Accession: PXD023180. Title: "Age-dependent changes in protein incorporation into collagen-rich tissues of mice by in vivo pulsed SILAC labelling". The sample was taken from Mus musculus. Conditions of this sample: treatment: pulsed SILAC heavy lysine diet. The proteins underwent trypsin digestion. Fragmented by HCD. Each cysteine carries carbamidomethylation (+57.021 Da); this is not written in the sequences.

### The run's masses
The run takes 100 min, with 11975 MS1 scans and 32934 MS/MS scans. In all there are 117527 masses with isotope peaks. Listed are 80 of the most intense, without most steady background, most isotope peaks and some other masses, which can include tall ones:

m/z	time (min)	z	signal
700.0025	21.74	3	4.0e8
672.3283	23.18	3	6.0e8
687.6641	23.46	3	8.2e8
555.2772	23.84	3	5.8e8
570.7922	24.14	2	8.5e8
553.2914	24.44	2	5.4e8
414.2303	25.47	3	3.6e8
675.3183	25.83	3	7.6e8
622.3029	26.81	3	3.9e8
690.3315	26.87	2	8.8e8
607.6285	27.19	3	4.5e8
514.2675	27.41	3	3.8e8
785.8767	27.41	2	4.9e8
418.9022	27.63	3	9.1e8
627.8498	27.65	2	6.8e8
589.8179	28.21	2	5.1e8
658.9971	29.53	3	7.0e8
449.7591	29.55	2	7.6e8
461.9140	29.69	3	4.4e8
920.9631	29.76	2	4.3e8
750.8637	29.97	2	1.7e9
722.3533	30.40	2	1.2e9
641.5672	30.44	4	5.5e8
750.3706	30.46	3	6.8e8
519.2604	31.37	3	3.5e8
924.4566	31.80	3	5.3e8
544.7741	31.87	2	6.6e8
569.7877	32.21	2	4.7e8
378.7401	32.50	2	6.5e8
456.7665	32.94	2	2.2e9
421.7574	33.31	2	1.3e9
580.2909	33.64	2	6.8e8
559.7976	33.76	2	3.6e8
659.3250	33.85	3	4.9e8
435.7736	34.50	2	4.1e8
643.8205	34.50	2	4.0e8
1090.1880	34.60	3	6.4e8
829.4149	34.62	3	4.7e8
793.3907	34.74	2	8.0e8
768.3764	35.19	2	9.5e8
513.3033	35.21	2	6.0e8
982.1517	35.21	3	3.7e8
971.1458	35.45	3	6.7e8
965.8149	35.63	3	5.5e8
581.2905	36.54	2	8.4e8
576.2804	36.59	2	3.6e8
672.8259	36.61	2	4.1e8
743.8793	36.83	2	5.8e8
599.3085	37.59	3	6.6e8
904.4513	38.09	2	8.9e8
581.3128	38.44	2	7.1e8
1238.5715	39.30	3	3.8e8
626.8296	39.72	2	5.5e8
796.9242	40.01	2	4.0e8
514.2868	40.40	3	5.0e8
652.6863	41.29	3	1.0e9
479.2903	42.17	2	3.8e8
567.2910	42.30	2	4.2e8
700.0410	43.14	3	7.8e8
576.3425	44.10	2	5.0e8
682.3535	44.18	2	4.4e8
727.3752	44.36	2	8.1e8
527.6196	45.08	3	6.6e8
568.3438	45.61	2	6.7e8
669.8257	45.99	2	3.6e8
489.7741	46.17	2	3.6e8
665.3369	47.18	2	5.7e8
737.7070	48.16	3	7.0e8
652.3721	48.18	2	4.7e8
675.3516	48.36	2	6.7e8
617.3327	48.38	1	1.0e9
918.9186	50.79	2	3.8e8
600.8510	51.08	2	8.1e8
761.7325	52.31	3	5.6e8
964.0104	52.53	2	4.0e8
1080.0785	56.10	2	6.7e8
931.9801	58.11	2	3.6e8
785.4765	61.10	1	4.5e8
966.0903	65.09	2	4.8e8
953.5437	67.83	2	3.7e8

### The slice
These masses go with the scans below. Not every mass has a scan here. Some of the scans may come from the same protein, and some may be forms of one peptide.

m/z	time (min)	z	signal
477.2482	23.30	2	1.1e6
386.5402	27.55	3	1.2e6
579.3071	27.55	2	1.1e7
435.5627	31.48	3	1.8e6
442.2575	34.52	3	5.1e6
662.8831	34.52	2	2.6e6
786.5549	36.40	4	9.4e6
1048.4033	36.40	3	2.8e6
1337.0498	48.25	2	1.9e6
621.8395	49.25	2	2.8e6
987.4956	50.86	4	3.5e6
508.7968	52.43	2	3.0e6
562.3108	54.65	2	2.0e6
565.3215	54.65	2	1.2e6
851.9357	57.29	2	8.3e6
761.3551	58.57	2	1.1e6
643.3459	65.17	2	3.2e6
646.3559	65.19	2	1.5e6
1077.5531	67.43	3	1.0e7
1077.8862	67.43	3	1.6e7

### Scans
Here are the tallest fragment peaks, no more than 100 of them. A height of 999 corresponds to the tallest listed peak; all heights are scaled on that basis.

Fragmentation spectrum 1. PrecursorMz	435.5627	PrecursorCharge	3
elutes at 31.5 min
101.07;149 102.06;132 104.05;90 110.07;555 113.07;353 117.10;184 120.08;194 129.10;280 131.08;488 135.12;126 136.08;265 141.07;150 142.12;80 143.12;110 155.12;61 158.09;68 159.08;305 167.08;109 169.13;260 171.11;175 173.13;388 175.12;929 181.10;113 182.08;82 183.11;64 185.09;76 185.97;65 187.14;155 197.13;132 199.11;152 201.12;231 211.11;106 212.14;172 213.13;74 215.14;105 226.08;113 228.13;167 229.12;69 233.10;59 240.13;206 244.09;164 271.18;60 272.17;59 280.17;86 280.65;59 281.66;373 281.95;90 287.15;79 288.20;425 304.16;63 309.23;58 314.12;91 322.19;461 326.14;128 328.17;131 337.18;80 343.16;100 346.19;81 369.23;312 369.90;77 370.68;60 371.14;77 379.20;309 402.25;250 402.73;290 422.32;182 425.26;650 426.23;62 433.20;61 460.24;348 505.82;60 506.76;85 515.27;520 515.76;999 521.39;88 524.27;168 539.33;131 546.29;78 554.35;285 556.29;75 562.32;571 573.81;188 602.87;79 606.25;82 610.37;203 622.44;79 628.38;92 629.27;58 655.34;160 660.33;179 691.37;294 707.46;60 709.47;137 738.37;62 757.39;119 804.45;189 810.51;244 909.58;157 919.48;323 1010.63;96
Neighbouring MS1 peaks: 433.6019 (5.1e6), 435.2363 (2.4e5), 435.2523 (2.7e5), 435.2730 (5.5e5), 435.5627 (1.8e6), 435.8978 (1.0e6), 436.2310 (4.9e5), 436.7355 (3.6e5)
Plausible peptides:
  GTVQDLEHHLR [99%]
Assignments:
y1 175.12
y2 288.20
y3 425.26
y3^2 213.13
y4 562.32
y4^2 281.66
y5 691.37
y5^2 346.19
y6 804.45
y6^2 402.73
y7 919.48
y7^2 460.24
y8^2 524.27
y9^2 573.81
b2 159.08
y1-NH3 158.09
y2-NH3 271.18
y5-H2O^2 337.18
y8-H2O^2 515.27
y8-NH3^2 515.76
b2-H2O 141.07
b3-H2O 240.13
a2 131.08
TV-CO internal 173.13
TV-H2O internal 183.11
TV internal 201.12
VQ internal 228.13
DL internal 229.12
QD internal 244.09
VQD internal 343.16
Imm-Q 101.07
Imm-E 102.06
Imm-H 110.07

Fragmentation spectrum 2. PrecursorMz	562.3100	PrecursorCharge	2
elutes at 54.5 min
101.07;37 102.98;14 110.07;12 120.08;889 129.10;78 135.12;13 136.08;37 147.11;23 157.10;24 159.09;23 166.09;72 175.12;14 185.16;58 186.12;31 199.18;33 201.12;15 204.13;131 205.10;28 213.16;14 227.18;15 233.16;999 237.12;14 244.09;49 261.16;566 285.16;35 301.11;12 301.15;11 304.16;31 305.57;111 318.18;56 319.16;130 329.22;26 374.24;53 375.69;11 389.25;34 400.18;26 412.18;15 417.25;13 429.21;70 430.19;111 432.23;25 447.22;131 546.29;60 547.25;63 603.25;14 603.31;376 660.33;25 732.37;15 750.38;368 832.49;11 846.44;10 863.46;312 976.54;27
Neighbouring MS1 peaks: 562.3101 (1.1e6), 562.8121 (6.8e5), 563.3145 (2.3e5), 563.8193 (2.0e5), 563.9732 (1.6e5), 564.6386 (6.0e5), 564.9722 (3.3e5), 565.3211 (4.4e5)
Plausible peptides:
  FLLFGVQDGK [99%]
Assignments:
y1 147.11
y2 204.13
y3 319.16
y4 447.22
y5 546.29
y6 603.31
y7 750.38
y7^2 375.69
y8 863.46
y9 976.54
b2 261.16
b3 374.24
y1-H2O 129.10
y2-H2O 186.12
y3-H2O 301.15
y4-H2O 429.21
y4-NH3 430.19
y7-H2O 732.37
y8-NH3 846.44
a2 233.16
GV internal 157.10
LL-CO internal 199.18
FG internal 205.10
LL internal 227.18
QD internal 244.09
GVQ internal 285.16
QDG internal 301.11
FGV internal 304.16
LFG internal 318.18
GVQD internal 400.18
LFGV internal 417.25
FGVQ internal 432.23
Imm-Q 101.07
Imm-F 120.08

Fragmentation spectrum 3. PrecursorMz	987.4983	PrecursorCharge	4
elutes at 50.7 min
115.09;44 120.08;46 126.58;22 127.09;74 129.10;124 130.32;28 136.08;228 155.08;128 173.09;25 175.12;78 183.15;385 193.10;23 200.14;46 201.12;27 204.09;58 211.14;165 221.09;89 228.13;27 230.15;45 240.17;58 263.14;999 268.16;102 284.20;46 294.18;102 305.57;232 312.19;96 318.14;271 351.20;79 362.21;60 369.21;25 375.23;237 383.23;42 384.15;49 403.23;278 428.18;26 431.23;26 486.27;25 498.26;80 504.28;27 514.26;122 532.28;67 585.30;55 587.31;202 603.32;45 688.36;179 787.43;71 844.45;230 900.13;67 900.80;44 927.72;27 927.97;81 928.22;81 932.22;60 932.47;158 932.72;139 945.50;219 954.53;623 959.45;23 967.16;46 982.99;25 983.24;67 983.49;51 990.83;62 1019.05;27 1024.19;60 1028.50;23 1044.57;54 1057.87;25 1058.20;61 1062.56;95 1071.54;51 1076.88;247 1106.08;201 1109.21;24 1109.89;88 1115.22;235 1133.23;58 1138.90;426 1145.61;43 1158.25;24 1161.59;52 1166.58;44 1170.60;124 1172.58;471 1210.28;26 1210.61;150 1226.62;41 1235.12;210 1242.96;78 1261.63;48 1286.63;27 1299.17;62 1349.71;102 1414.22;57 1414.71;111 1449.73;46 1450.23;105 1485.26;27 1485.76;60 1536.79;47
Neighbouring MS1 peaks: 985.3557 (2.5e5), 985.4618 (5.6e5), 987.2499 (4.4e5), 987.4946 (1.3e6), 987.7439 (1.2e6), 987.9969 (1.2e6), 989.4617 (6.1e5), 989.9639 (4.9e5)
Plausible peptides:
  YGPLTADGTTAAETKEESSEPPRLGELTVTGVTPDSLR with an M+1 precursor [99%]
Assignments:
y1 175.12
y3 375.23
y5 587.31
y6 688.36
y7 787.43
y8 844.45
y9 945.50
y10 1044.57
y11 1145.61
y18^2 954.53
y19^2 1019.05
y20^2 1062.56
y21^2 1106.08
y22^2 1170.60
y23^2 1235.12
y24^2 1299.17
y25^2 1349.71
y25^3 900.13
y26^2 1414.22
y27^2 1449.73
y28^2 1485.26
y29^3 1024.19
y30^3 1057.87
y31^3 1076.88
y32^3 1115.22
y33^3 1138.90
y34^3 1172.58
y35^3 1210.28
y36^4 932.22
y37^3 1261.63
b2 221.09
b3 318.14
b4 431.23
b5 532.28
b6 603.32
y22-H2O^2 1161.59
y23-NH3^2 1226.62
b5-H2O 514.26
b6-H2O 585.30
b10-H2O 959.45
a2 193.10
a4 403.23
a5 504.28
parent-NH3^4 982.99
GP-CO internal 127.09
GP internal 155.08
TA internal 173.09
PL-CO internal 183.15
TV internal 201.12
PL internal 211.14
TK internal 230.15
GPL internal 268.16
PLT-H2O internal 294.18
PLT internal 312.19
GPLT internal 369.21
PLTA internal 383.23
PLTAD internal 498.26
Imm-Y 136.08
y36^4 iso1 932.47
y36^4 iso2 932.72
parent-NH3^4 iso1 983.24
parent-NH3^4 iso2 983.49
y30^3 iso1 1058.20
y35^3 iso1 1210.61
y26^2 iso1 1414.71
y27^2 iso1 1450.23
y28^2 iso1 1485.76

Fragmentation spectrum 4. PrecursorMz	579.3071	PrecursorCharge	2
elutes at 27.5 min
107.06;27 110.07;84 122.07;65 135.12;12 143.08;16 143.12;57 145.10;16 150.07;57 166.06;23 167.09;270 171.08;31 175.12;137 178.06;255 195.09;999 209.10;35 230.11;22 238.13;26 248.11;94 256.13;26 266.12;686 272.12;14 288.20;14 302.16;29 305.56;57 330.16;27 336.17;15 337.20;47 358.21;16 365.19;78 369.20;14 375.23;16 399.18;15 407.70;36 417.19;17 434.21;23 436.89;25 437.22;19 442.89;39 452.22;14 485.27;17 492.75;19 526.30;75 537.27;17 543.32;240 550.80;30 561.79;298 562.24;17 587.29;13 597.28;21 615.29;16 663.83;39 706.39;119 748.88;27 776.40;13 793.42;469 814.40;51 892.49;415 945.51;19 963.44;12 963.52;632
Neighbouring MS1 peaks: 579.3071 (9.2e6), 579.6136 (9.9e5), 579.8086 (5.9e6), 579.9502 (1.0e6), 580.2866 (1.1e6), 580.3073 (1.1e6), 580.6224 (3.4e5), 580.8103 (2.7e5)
Plausible peptides:
  GHAVSYPASIR [99%]
Assignments:
y1 175.12
y2 288.20
y3 375.23
y5 543.32
y6 706.39
y7 793.42
y8 892.49
y9 963.52
y10^2 550.80
b2 195.09
b3 266.12
b4 365.19
b5 452.22
b6 615.29
y3-NH3 358.21
y5-NH3 526.30
y9-H2O 945.51
b3-H2O 248.11
b5-H2O 434.21
b6-H2O 597.28
a2 167.09
a3 238.13
a4 337.20
a6 587.29
HA internal 209.10
PAS internal 256.13
Imm-H 110.07

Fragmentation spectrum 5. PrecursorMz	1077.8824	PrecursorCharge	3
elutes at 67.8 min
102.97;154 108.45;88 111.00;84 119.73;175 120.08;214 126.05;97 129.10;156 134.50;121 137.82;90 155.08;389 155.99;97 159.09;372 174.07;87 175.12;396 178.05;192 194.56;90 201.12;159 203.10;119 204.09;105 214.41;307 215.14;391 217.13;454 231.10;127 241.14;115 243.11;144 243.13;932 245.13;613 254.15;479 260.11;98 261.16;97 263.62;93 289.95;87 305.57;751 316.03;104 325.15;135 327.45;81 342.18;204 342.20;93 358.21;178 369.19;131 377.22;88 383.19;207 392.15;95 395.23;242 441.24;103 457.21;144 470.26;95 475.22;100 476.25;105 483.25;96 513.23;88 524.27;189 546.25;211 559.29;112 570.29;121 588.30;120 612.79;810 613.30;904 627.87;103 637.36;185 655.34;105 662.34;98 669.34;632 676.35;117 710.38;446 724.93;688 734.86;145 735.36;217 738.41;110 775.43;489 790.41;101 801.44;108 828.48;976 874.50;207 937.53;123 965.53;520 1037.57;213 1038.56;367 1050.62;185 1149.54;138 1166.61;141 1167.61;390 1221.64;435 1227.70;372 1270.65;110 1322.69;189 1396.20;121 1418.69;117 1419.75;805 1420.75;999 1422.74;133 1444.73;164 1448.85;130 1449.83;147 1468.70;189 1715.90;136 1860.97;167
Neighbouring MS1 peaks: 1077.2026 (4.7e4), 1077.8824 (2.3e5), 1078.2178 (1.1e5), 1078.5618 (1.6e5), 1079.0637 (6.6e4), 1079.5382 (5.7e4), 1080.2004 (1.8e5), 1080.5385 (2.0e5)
Plausible peptides:
  LEVPPEADRTQ[Deamidated]LTDLMPGVEYVVTVTAER with an M+2 precursor [90%]
Assignments:
y1 175.12
y4 476.25
y6 676.35
y7 775.43
y8 874.50
y9 1037.57
y10 1166.61
y12 1322.69
y13 1419.75
y13^2 710.38
y25^2 1396.20
y26^2 1444.73
b2 243.13
b3 342.20
a2 215.14
PGV internal 254.15
PGVE internal 383.19
PGVEY internal 546.25
y9 iso1 1038.56
y10 iso1 1167.61
y13 iso1 1420.75

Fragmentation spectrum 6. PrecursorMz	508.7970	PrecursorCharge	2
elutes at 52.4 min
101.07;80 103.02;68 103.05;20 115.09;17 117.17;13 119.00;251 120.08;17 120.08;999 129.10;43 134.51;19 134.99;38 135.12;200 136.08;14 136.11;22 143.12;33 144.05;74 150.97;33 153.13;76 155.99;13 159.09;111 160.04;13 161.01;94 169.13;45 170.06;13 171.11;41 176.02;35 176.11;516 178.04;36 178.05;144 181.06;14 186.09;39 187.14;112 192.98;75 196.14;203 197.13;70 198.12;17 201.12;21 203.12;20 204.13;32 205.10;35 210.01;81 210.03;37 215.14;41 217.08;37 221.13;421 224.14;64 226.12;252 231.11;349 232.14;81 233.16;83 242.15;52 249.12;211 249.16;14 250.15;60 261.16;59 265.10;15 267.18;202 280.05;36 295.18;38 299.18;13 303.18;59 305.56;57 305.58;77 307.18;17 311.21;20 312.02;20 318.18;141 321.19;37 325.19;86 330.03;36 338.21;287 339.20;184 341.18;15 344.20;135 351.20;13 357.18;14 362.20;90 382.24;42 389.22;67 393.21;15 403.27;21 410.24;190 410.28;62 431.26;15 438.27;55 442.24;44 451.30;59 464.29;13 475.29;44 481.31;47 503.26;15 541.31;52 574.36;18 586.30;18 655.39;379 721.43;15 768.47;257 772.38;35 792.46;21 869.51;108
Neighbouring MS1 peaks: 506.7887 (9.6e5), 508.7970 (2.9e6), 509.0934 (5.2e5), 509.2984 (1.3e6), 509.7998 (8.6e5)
Plausible peptides:
  FTLFGIANK[Label:13C(6)] [99%]
Assignments:
y1 153.13
y2 267.18
y3 338.21
y4 451.30
y6 655.39
y7 768.47
y8 869.51
b2 249.12
b3 362.20
y1-H2O 135.12
y1-NH3 136.11
y2-H2O 249.16
y2-NH3 250.15
y3-NH3 321.19
b2-H2O 231.11
b3-H2O 344.20
a2 221.13
GI-CO internal 143.12
GI internal 171.11
TL-CO internal 187.14
TL-H2O internal 197.13
FG internal 205.10
TL internal 215.14
LF-CO internal 233.16
GIA internal 242.15
LF internal 261.16
LFG internal 318.18
FGIA internal 389.22
LFGI internal 431.26
Imm-F 120.08

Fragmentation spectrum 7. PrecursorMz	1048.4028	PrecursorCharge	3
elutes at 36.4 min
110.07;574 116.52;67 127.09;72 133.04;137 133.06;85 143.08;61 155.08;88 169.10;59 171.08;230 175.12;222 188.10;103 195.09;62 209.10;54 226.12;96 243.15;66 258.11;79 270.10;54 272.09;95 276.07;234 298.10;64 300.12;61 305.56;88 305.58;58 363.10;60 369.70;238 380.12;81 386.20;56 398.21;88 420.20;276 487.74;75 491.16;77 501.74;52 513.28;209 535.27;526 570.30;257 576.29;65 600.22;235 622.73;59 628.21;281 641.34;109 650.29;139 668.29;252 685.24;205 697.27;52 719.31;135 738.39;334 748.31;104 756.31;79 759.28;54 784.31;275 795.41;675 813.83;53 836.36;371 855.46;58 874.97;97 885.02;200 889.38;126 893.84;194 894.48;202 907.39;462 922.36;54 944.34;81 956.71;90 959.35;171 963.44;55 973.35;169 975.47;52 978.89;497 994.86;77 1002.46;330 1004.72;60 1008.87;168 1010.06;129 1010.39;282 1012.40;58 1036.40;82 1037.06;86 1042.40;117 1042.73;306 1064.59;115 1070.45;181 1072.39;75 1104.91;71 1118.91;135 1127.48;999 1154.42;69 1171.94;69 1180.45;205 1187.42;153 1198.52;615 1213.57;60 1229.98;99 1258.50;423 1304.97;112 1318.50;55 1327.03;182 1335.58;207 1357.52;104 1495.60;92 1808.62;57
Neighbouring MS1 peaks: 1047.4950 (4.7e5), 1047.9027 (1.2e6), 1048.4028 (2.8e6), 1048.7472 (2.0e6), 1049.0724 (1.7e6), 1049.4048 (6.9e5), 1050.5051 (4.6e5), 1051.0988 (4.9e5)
Plausible peptides:
  DCSQHGVCQDGLCMCHAGYAGEDCSIR [99%]
Assignments:
y1 175.12
y4 535.27
y5 650.29
y7 836.36
y8 907.39
y9 1070.45
y10 1127.48
y11 1198.52
y12 1335.58
y12^2 668.29
y13 1495.60
y13^2 748.31
y14^2 813.83
y15^2 893.84
y17^2 978.89
y18^2 1036.40
y20^2 1180.45
y21^2 1229.98
y22^2 1258.50
y23^2 1327.03
y25^3 956.71
y26^3 1010.06
b2 276.07
b3 363.10
b4 491.16
b5 628.21
b6 685.24
b7 784.31
b8 944.34
b9 1072.39
b10 1187.42
b11^2 622.73
b12 1357.52
b13^2 759.28
b15 1808.62
b16^2 973.35
b17^2 1008.87
b19^2 1118.91
b20^2 1154.42
b23^2 1304.97
y8-H2O 889.38
y20-NH3^2 1171.94
y23-NH3^2 1318.50
a5 600.22
a7 756.31
parent-H2O^3 1042.40
parent-NH3^3 1042.73
HG internal 195.09
HA internal 209.10
AGE internal 258.11
CH-CO internal 270.10
CH internal 298.10
Imm-H 110.07
Imm-C(cam) 133.04
y26^3 iso1 1010.39

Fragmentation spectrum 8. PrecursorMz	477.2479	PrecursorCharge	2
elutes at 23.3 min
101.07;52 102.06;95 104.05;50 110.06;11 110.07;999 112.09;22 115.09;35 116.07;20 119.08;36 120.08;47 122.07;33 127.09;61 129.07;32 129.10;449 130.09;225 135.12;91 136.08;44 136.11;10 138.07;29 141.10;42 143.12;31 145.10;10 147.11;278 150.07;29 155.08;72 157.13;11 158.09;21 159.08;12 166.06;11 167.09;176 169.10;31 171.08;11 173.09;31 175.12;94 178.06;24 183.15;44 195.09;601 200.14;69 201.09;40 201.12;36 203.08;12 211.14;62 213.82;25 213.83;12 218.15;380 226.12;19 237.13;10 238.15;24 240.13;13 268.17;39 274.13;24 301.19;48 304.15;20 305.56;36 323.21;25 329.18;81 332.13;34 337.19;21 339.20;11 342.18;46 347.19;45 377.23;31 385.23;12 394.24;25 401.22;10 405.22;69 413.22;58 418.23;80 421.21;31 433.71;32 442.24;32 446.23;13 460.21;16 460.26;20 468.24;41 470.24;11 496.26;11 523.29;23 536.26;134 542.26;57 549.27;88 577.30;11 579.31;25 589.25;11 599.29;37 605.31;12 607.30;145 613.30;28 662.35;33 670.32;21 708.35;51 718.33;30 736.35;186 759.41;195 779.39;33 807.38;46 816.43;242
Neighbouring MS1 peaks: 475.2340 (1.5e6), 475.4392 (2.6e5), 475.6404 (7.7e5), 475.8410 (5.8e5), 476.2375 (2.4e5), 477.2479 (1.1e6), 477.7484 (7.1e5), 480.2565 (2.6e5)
Plausible peptides:
  HGPLMAEAK [99%]
Assignments:
y1 147.11
y2 218.15
y3 347.19
y4 418.23
y5 549.27
y6 662.35
y7 759.41
y8 816.43
b2 195.09
b4 405.22
b5 536.26
b6 607.30
b6^2 304.15
b7 736.35
b8 807.38
y1-H2O 129.10
y1-NH3 130.09
y2-H2O 200.14
y2-NH3 201.12
y3-H2O 329.18
b3-H2O 274.13
b7-H2O 718.33
a2 167.09
a4 377.23
a6 579.31
a7 708.35
a8 779.39
parent-H2O^2 468.24
GP-CO internal 127.09
GP internal 155.08
AE-CO internal 173.09
PL-CO internal 183.15
AE internal 201.09
MA internal 203.08
PL internal 211.14
GPL internal 268.17
MAE internal 332.13
PLM internal 342.18
PLMA internal 413.22
PLMAE internal 542.26
PLMAEA internal 613.30
Imm-E 102.06
Imm-M 104.05
Imm-H 110.07

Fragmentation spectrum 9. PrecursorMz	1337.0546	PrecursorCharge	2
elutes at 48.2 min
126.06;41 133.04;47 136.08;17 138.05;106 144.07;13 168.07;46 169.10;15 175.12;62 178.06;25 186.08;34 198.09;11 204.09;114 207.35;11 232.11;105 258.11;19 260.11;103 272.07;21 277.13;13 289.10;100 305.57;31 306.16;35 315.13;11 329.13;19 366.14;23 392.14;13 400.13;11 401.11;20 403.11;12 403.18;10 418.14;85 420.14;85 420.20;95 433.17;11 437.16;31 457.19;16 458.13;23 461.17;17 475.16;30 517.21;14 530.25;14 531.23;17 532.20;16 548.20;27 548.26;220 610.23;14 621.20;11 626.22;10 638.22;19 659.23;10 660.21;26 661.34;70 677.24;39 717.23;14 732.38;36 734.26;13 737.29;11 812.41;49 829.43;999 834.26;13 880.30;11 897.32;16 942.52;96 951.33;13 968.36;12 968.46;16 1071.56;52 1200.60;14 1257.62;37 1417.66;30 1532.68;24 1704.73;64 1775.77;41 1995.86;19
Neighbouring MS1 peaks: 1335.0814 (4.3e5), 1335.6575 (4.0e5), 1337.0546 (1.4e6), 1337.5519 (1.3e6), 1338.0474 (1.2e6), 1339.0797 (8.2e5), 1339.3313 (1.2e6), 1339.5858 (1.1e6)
Plausible peptides:
  CVCQEGYAGDDCGEEIPAIQNMR with an M+1 precursor [99%]
Assignments:
y1 175.12
y2 306.16
y3 420.20
y4 548.26
y5 661.34
y6 732.38
y7 829.43
y8 942.52
y9 1071.56
y10 1200.60
y11 1257.62
y12 1417.66
y13 1532.68
y15 1704.73
y16 1775.77
y18 1995.86
b2 260.11
b3 420.14
b4 548.20
b5 677.24
b6 734.26
b7 897.32
b8 968.36
y3-NH3 403.18
y4-H2O 530.25
y4-NH3 531.23
y7-NH3 812.41
b5-H2O 659.23
b5-NH3 660.21
b6-NH3 717.23
b7-NH3 880.30
b8-NH3 951.33
a1 133.04
a2 232.11
a3 392.14
PA internal 169.10
QE internal 258.11
CQ internal 289.10
QEG internal 315.13
CQE-H2O internal 400.13
CQE internal 418.14
CQEG internal 475.16
VCQE internal 517.21
Imm-Y 136.08

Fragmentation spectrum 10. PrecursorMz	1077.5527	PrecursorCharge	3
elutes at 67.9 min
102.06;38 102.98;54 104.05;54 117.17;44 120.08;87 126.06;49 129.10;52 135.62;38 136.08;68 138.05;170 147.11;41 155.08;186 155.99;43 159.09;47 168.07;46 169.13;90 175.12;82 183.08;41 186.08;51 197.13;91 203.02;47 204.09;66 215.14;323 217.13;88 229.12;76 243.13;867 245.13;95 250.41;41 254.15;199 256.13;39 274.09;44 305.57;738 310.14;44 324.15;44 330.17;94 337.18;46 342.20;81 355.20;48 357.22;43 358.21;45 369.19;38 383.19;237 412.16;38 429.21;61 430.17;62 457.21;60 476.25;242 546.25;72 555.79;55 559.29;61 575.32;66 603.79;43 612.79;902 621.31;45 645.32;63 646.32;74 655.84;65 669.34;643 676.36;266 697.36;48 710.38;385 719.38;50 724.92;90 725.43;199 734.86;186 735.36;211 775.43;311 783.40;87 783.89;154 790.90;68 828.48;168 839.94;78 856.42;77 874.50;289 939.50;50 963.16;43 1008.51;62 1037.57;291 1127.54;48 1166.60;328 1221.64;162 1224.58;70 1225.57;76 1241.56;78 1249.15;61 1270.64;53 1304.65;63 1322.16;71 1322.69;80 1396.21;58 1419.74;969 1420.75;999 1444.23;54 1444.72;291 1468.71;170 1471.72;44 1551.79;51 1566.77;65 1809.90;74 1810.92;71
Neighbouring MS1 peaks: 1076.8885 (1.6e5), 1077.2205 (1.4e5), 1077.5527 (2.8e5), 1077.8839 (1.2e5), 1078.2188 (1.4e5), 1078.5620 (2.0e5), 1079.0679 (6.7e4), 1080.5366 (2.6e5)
Plausible peptides:
  LEVPPEADRTQLTDLMPGVEYVVTVTAER with an M+2 precursor [80%]
  LEVPPEADRTQ[Deamidated]LTDLMPGVEYVVTVTAER with an M+1 precursor [20%]
The extra dalton could be deamidation or an isotope peak.
Assignments for the first candidate:
y1 175.12
y4 476.25
y5 575.32
y6 676.36
y7 775.43
y8 874.50
y9 1037.57
y10 1166.60
y12 1322.69
y13 1419.74
y13^2 710.38
y26^2 1444.23
y26^3 963.16
b2 243.13
b3 342.20
b14^2 783.40
b15^2 839.94
b16 1809.90
y6-NH3^2 330.17
a2 215.14
PGV internal 254.15
PPE internal 324.15
PGVE internal 383.19
DLMP internal 457.21
PGVEY internal 546.25
PGVEYV internal 645.32
Imm-E 102.06
Imm-M 104.05
Imm-Y 136.08
PGVEYV internal iso1 646.32
b14^2 iso1 783.89
y13 iso1 1420.75
y26^2 iso1 1444.72

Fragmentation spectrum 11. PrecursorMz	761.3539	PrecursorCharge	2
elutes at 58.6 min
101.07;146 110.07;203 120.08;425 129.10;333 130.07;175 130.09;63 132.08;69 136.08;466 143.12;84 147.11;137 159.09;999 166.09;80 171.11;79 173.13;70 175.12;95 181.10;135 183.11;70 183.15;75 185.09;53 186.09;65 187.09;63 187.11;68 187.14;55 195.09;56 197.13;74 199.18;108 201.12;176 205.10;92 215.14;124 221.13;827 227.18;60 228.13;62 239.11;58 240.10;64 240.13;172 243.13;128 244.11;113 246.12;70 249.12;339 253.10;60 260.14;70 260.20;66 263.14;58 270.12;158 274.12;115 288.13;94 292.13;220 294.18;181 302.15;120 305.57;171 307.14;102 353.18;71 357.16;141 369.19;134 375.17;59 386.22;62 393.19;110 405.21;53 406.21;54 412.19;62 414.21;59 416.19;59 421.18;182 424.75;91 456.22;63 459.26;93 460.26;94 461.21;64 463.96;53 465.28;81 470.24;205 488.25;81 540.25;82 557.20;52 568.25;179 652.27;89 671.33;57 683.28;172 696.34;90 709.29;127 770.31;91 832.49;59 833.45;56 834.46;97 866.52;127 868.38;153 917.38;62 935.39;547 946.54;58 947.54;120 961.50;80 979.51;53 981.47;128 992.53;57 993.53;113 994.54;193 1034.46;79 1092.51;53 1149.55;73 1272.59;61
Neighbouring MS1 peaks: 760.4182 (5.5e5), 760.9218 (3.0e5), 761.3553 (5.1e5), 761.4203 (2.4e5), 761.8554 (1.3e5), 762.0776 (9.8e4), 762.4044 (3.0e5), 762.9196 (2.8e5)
Plausible peptides:
  LSWTVPEGHFDSF [99%]
Assignments:
y1 166.09
y5 652.27
y6 709.29
y8 935.39
y9 1034.46
y10^2 568.25
b2 201.12
b4 488.25
y8-H2O 917.38
b2-H2O 183.11
b3-H2O 369.19
b4-H2O 470.24
a2 173.13
a4 460.26
SWT-H2O internal 357.16
SWT internal 375.17
PEGH internal 421.18
PEGHFD internal 683.28
Imm-H 110.07
Imm-F 120.08
Imm-W 159.09

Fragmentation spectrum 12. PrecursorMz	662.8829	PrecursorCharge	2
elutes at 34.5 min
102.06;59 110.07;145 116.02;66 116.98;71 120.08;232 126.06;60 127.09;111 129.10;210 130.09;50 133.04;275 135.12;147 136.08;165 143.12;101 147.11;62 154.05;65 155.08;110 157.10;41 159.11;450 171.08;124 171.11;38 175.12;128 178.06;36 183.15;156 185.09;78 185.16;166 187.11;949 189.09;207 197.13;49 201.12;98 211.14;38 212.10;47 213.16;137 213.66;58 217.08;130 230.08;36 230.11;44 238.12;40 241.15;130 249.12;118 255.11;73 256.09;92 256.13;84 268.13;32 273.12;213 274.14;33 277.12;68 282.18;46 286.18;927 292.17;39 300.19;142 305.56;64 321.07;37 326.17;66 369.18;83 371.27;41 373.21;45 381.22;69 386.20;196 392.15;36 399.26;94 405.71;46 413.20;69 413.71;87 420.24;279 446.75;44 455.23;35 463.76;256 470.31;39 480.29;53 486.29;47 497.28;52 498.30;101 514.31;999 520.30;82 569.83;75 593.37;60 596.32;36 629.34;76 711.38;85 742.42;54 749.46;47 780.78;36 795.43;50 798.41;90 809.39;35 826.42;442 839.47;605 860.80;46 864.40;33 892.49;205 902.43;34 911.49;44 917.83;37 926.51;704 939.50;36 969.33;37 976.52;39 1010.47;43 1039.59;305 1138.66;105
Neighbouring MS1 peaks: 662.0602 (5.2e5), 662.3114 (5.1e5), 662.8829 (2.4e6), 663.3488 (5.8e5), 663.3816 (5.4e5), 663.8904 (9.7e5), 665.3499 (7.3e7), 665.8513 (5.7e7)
Plausible peptides:
  SVVISPLDPNRK [99%]
Assignments:
y1 147.11
y4 514.31
y5 629.34
y6 742.42
y7 839.47
y7^2 420.24
y8 926.51
y8^2 463.76
y9 1039.59
y9^2 520.30
y10 1138.66
y10^2 569.83
b2 187.11
b3 286.18
b4 399.26
b5 486.29
y1-H2O 129.10
y1-NH3 130.09
y4-NH3 497.28
a2 159.11
a4 371.27
SP-CO internal 157.10
PL-CO internal 183.15
SP internal 185.09
VI-CO internal 185.16
IS internal 201.12
PL internal 211.14
PN internal 212.10
VI internal 213.16
VIS-H2O internal 282.18
VIS internal 300.19
PLD internal 326.17
SPLD internal 413.20

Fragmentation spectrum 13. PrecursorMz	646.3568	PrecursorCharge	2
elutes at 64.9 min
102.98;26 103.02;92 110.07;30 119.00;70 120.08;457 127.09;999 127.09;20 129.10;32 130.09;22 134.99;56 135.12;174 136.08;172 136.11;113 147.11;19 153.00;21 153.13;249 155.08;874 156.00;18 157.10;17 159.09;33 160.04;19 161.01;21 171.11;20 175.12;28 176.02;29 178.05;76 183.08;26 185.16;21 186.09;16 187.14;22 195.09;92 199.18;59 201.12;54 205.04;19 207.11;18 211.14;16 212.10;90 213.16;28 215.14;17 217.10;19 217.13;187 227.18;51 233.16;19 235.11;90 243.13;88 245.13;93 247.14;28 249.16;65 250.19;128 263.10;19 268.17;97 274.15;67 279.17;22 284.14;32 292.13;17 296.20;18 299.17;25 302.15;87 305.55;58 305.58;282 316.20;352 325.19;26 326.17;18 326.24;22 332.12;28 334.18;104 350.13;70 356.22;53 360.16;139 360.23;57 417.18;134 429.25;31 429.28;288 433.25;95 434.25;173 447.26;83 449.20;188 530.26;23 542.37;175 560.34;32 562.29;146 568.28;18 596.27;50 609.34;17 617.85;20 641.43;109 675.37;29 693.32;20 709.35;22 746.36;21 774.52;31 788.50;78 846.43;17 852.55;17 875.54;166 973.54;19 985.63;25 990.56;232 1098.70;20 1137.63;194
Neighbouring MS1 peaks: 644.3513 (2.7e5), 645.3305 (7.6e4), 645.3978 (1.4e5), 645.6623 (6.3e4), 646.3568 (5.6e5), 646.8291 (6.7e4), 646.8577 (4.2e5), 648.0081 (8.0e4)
Plausible peptides:
  GPFDSFVILYK[Label:13C(6)] [99%]
Assignments:
y1 153.13
y2 316.20
y3 429.28
y4 542.37
y5 641.43
y6 788.50
y7 875.54
y8 990.56
y9 1137.63
y10^2 617.85
b2 155.08
b3 302.15
b4 417.18
y1-H2O 135.12
y1-NH3 136.11
y2-NH3 299.17
y10-NH3^2 609.34
b3-H2O 284.14
a2 127.09
a3 274.15
VI-CO internal 185.16
IL-CO internal 199.18
SF-CO internal 207.11
VI internal 213.16
SF-H2O internal 217.10
PF-CO internal 217.13
IL internal 227.18
SF internal 235.11
PF internal 245.13
FV internal 247.14
FD internal 263.10
VIL internal 326.24
FDS-H2O internal 332.12
SFV internal 334.18
FDS internal 350.13
PFD internal 360.16
FVI internal 360.23
SFVI internal 447.26
DSFV internal 449.20
PFDSFV internal 693.32
Imm-F 120.08
Imm-Y 136.08

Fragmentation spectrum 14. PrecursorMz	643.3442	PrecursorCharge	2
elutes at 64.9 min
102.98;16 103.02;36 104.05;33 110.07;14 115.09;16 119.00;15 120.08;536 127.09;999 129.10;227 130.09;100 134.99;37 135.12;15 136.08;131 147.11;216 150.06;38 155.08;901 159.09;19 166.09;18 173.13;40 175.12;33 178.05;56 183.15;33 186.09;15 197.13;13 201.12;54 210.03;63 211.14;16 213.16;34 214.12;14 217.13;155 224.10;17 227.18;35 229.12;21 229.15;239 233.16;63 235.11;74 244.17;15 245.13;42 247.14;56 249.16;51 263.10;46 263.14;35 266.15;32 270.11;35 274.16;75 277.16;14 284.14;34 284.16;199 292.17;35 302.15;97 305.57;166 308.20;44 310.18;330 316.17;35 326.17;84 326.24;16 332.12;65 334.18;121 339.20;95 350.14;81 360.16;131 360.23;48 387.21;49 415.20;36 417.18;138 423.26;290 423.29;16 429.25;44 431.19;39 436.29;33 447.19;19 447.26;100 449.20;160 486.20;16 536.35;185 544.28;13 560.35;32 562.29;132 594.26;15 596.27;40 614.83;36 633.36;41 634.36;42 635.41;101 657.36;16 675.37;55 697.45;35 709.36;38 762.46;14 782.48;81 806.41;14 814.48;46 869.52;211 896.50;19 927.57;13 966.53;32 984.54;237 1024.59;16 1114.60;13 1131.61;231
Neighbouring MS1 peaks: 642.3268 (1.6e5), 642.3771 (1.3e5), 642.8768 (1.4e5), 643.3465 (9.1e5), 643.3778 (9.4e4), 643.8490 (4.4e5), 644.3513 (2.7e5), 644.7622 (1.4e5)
Compared with scan 13, the neutral mass is about 6.03 Da lighter. The peaks in common include that scan's b2, b3 and b4. Moved by the same mass: that scan's y1 to 147.11, y2 to 310.18, y3 to 423.26, y4 to 536.35, y5 to 635.41.
Plausible peptides:
  GPFDSFVILYK [99%]
Assignments:
y1 147.11
y2 310.18
y3 423.26
y4 536.35
y5 635.41
y6 782.48
y7 869.52
y8 984.54
y9 1131.61
y10^2 614.83
b2 155.08
b3 302.15
b4 417.18
y1-H2O 129.10
y1-NH3 130.09
y2-H2O 292.17
y8-H2O 966.53
b3-H2O 284.14
b5-H2O 486.20
a2 127.09
a3 274.16
VI internal 213.16
PF-CO internal 217.13
IL internal 227.18
SF internal 235.11
PF internal 245.13
FV internal 247.14
LY-CO internal 249.16
FD internal 263.10
LY internal 277.16
SFV-H2O internal 316.17
VIL internal 326.24
FDS-H2O internal 332.12
SFV internal 334.18
FDS internal 350.14
PFD internal 360.16
FVI internal 360.23
PFDS internal 447.19
SFVI internal 447.26
DSFV internal 449.20
PFDSF internal 594.26
Imm-F 120.08
Imm-Y 136.08

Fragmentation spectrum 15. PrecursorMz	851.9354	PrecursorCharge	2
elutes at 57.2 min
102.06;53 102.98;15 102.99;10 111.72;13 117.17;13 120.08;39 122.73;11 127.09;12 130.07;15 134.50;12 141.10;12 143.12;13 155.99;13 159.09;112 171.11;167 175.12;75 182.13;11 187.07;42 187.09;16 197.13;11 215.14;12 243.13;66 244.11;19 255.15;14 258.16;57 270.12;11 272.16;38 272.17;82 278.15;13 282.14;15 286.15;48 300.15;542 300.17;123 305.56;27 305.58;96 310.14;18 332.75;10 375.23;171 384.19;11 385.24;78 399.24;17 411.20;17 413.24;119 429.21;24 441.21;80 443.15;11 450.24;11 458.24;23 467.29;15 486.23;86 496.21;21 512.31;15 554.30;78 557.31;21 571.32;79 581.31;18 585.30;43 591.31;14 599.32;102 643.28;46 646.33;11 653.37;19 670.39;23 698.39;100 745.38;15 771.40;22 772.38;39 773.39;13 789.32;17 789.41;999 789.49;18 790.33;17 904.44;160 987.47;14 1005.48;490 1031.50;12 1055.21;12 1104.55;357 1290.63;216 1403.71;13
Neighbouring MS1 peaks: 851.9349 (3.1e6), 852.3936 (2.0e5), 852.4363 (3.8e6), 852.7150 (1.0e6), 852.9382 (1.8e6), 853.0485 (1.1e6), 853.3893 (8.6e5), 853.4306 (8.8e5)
Plausible peptides:
  LGELWVTDPTTDSLR [99%]
Assignments:
y1 175.12
y3 375.23
y5 591.31
y7 789.41
y8 904.44
y9 1005.48
y10 1104.55
y11 1290.63
y12 1403.71
b2 171.11
b3 300.15
b4 413.24
b5 599.32
b6 698.39
y7-H2O 771.40
y7-NH3 772.38
y9-H2O 987.47
b3-H2O 282.14
b5-H2O 581.31
a2 143.12
a3 272.16
a4 385.24
a5 571.32
a6 670.39
GE internal 187.07
EL-CO internal 215.14
EL internal 243.13
WV-CO internal 258.16
LW-CO internal 272.17
WV internal 286.15
LW internal 300.17
LWV internal 399.24
ELW-H2O internal 411.20
ELW internal 429.21
GELW internal 486.23
Imm-E 102.06
Imm-W 159.09

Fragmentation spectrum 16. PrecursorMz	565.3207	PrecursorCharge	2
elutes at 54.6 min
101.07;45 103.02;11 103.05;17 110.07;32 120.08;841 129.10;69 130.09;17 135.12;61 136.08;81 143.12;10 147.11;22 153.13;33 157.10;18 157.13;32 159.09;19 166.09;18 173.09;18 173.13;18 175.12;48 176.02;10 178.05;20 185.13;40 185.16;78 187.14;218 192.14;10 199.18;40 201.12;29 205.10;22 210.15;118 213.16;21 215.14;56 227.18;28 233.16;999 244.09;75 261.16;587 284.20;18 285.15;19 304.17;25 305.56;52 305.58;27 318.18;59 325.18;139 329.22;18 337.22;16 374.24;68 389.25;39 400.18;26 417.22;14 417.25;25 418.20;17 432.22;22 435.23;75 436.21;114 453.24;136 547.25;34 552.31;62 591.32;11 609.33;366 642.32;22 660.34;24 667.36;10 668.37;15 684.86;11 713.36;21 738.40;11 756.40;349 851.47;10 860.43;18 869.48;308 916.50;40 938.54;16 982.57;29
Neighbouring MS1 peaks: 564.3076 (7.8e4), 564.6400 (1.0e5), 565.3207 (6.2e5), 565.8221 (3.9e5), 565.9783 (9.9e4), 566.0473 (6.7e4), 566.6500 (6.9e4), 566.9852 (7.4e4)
Compared with scan 2, the neutral mass is about 6.02 Da heavier. Recurring here: scan 2's b2 and b3. Shifted by that mass: scan 2's y1 to 153.13, y2 to 210.15, y3 to 325.18, y4 to 453.24, y5 to 552.31.
Plausible peptides:
  FLLFGVQDGK[Label:13C(6)] [99%]
Assignments:
y1 153.13
y2 210.15
y3 325.18
y4 453.24
y5 552.31
y6 609.33
y7 756.40
y8 869.48
y9 982.57
b2 261.16
b3 374.24
y1-H2O 135.12
y2-H2O 192.14
y4-H2O 435.23
y4-NH3 436.21
y6-H2O 591.32
y8-H2O 851.47
a2 233.16
GV-CO internal 129.10
GV internal 157.10
LL-CO internal 199.18
FG internal 205.10
LL internal 227.18
QD internal 244.09
GVQ internal 285.15
FGV internal 304.17
LFG internal 318.18
GVQD internal 400.18
LFGV internal 417.25
FGVQ internal 432.22
Imm-Q 101.07
Imm-F 120.08

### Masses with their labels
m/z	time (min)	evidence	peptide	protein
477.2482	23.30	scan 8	HGPLMAEAK	Tnxb
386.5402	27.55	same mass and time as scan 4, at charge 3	GHAVSYPASIR	Tnxb
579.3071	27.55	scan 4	GHAVSYPASIR	Tnxb
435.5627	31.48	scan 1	GTVQDLEHHLR	Tnxb
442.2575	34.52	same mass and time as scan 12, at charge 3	SVVISPLDPNRK	Tnxb
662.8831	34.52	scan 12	SVVISPLDPNRK	Tnxb
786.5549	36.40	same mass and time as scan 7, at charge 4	DCSQHGVCQDGLCMCHAGYAGEDCSIR	Tnxb
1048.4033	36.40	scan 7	DCSQHGVCQDGLCMCHAGYAGEDCSIR	Tnxb
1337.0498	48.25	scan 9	CVCQEGYAGDDCGEEIPAIQNMR with an M+1 precursor	Tnxb
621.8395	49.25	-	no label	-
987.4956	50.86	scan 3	YGPLTADGTTAAETKEESSEPPRLGELTVTGVTPDSLR with an M+1 precursor	Tnxb
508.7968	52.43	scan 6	FTLFGIANK[Label:13C(6)]	Tnxb
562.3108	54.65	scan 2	FLLFGVQDGK	Tnxb
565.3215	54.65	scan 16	FLLFGVQDGK[Label:13C(6)]	Tnxb
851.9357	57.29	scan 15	LGELWVTDPTTDSLR	Tnxb
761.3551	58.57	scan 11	LSWTVPEGHFDSF	Tnxb
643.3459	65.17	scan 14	GPFDSFVILYK	Tnxb
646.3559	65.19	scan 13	GPFDSFVILYK[Label:13C(6)]	Tnxb
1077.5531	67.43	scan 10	LEVPPEADRTQLTDLMPGVEYVVTVTAER with an M+2 precursor (uncertain)	Tnxb
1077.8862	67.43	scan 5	LEVPPEADRTQ[Deamidated]LTDLMPGVEYVVTVTAER with an M+2 precursor	Tnxb

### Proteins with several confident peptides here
- Scans 1, 2, 3, 4, 5, 6, 7, 8, 9, 10, 11, 12, 13, 14, 15 and 16: 13 peptides of Tenascin XB (Tnxb, A0A5F8MPH8). These scans cover residues 580-606, 721-743, 871-910, 979-989, 1367-1375, 1439-1450, 1453-1461, 1464-1501, 1509-1519, 1966-1975 and 2000-2027 of its 4356 residues.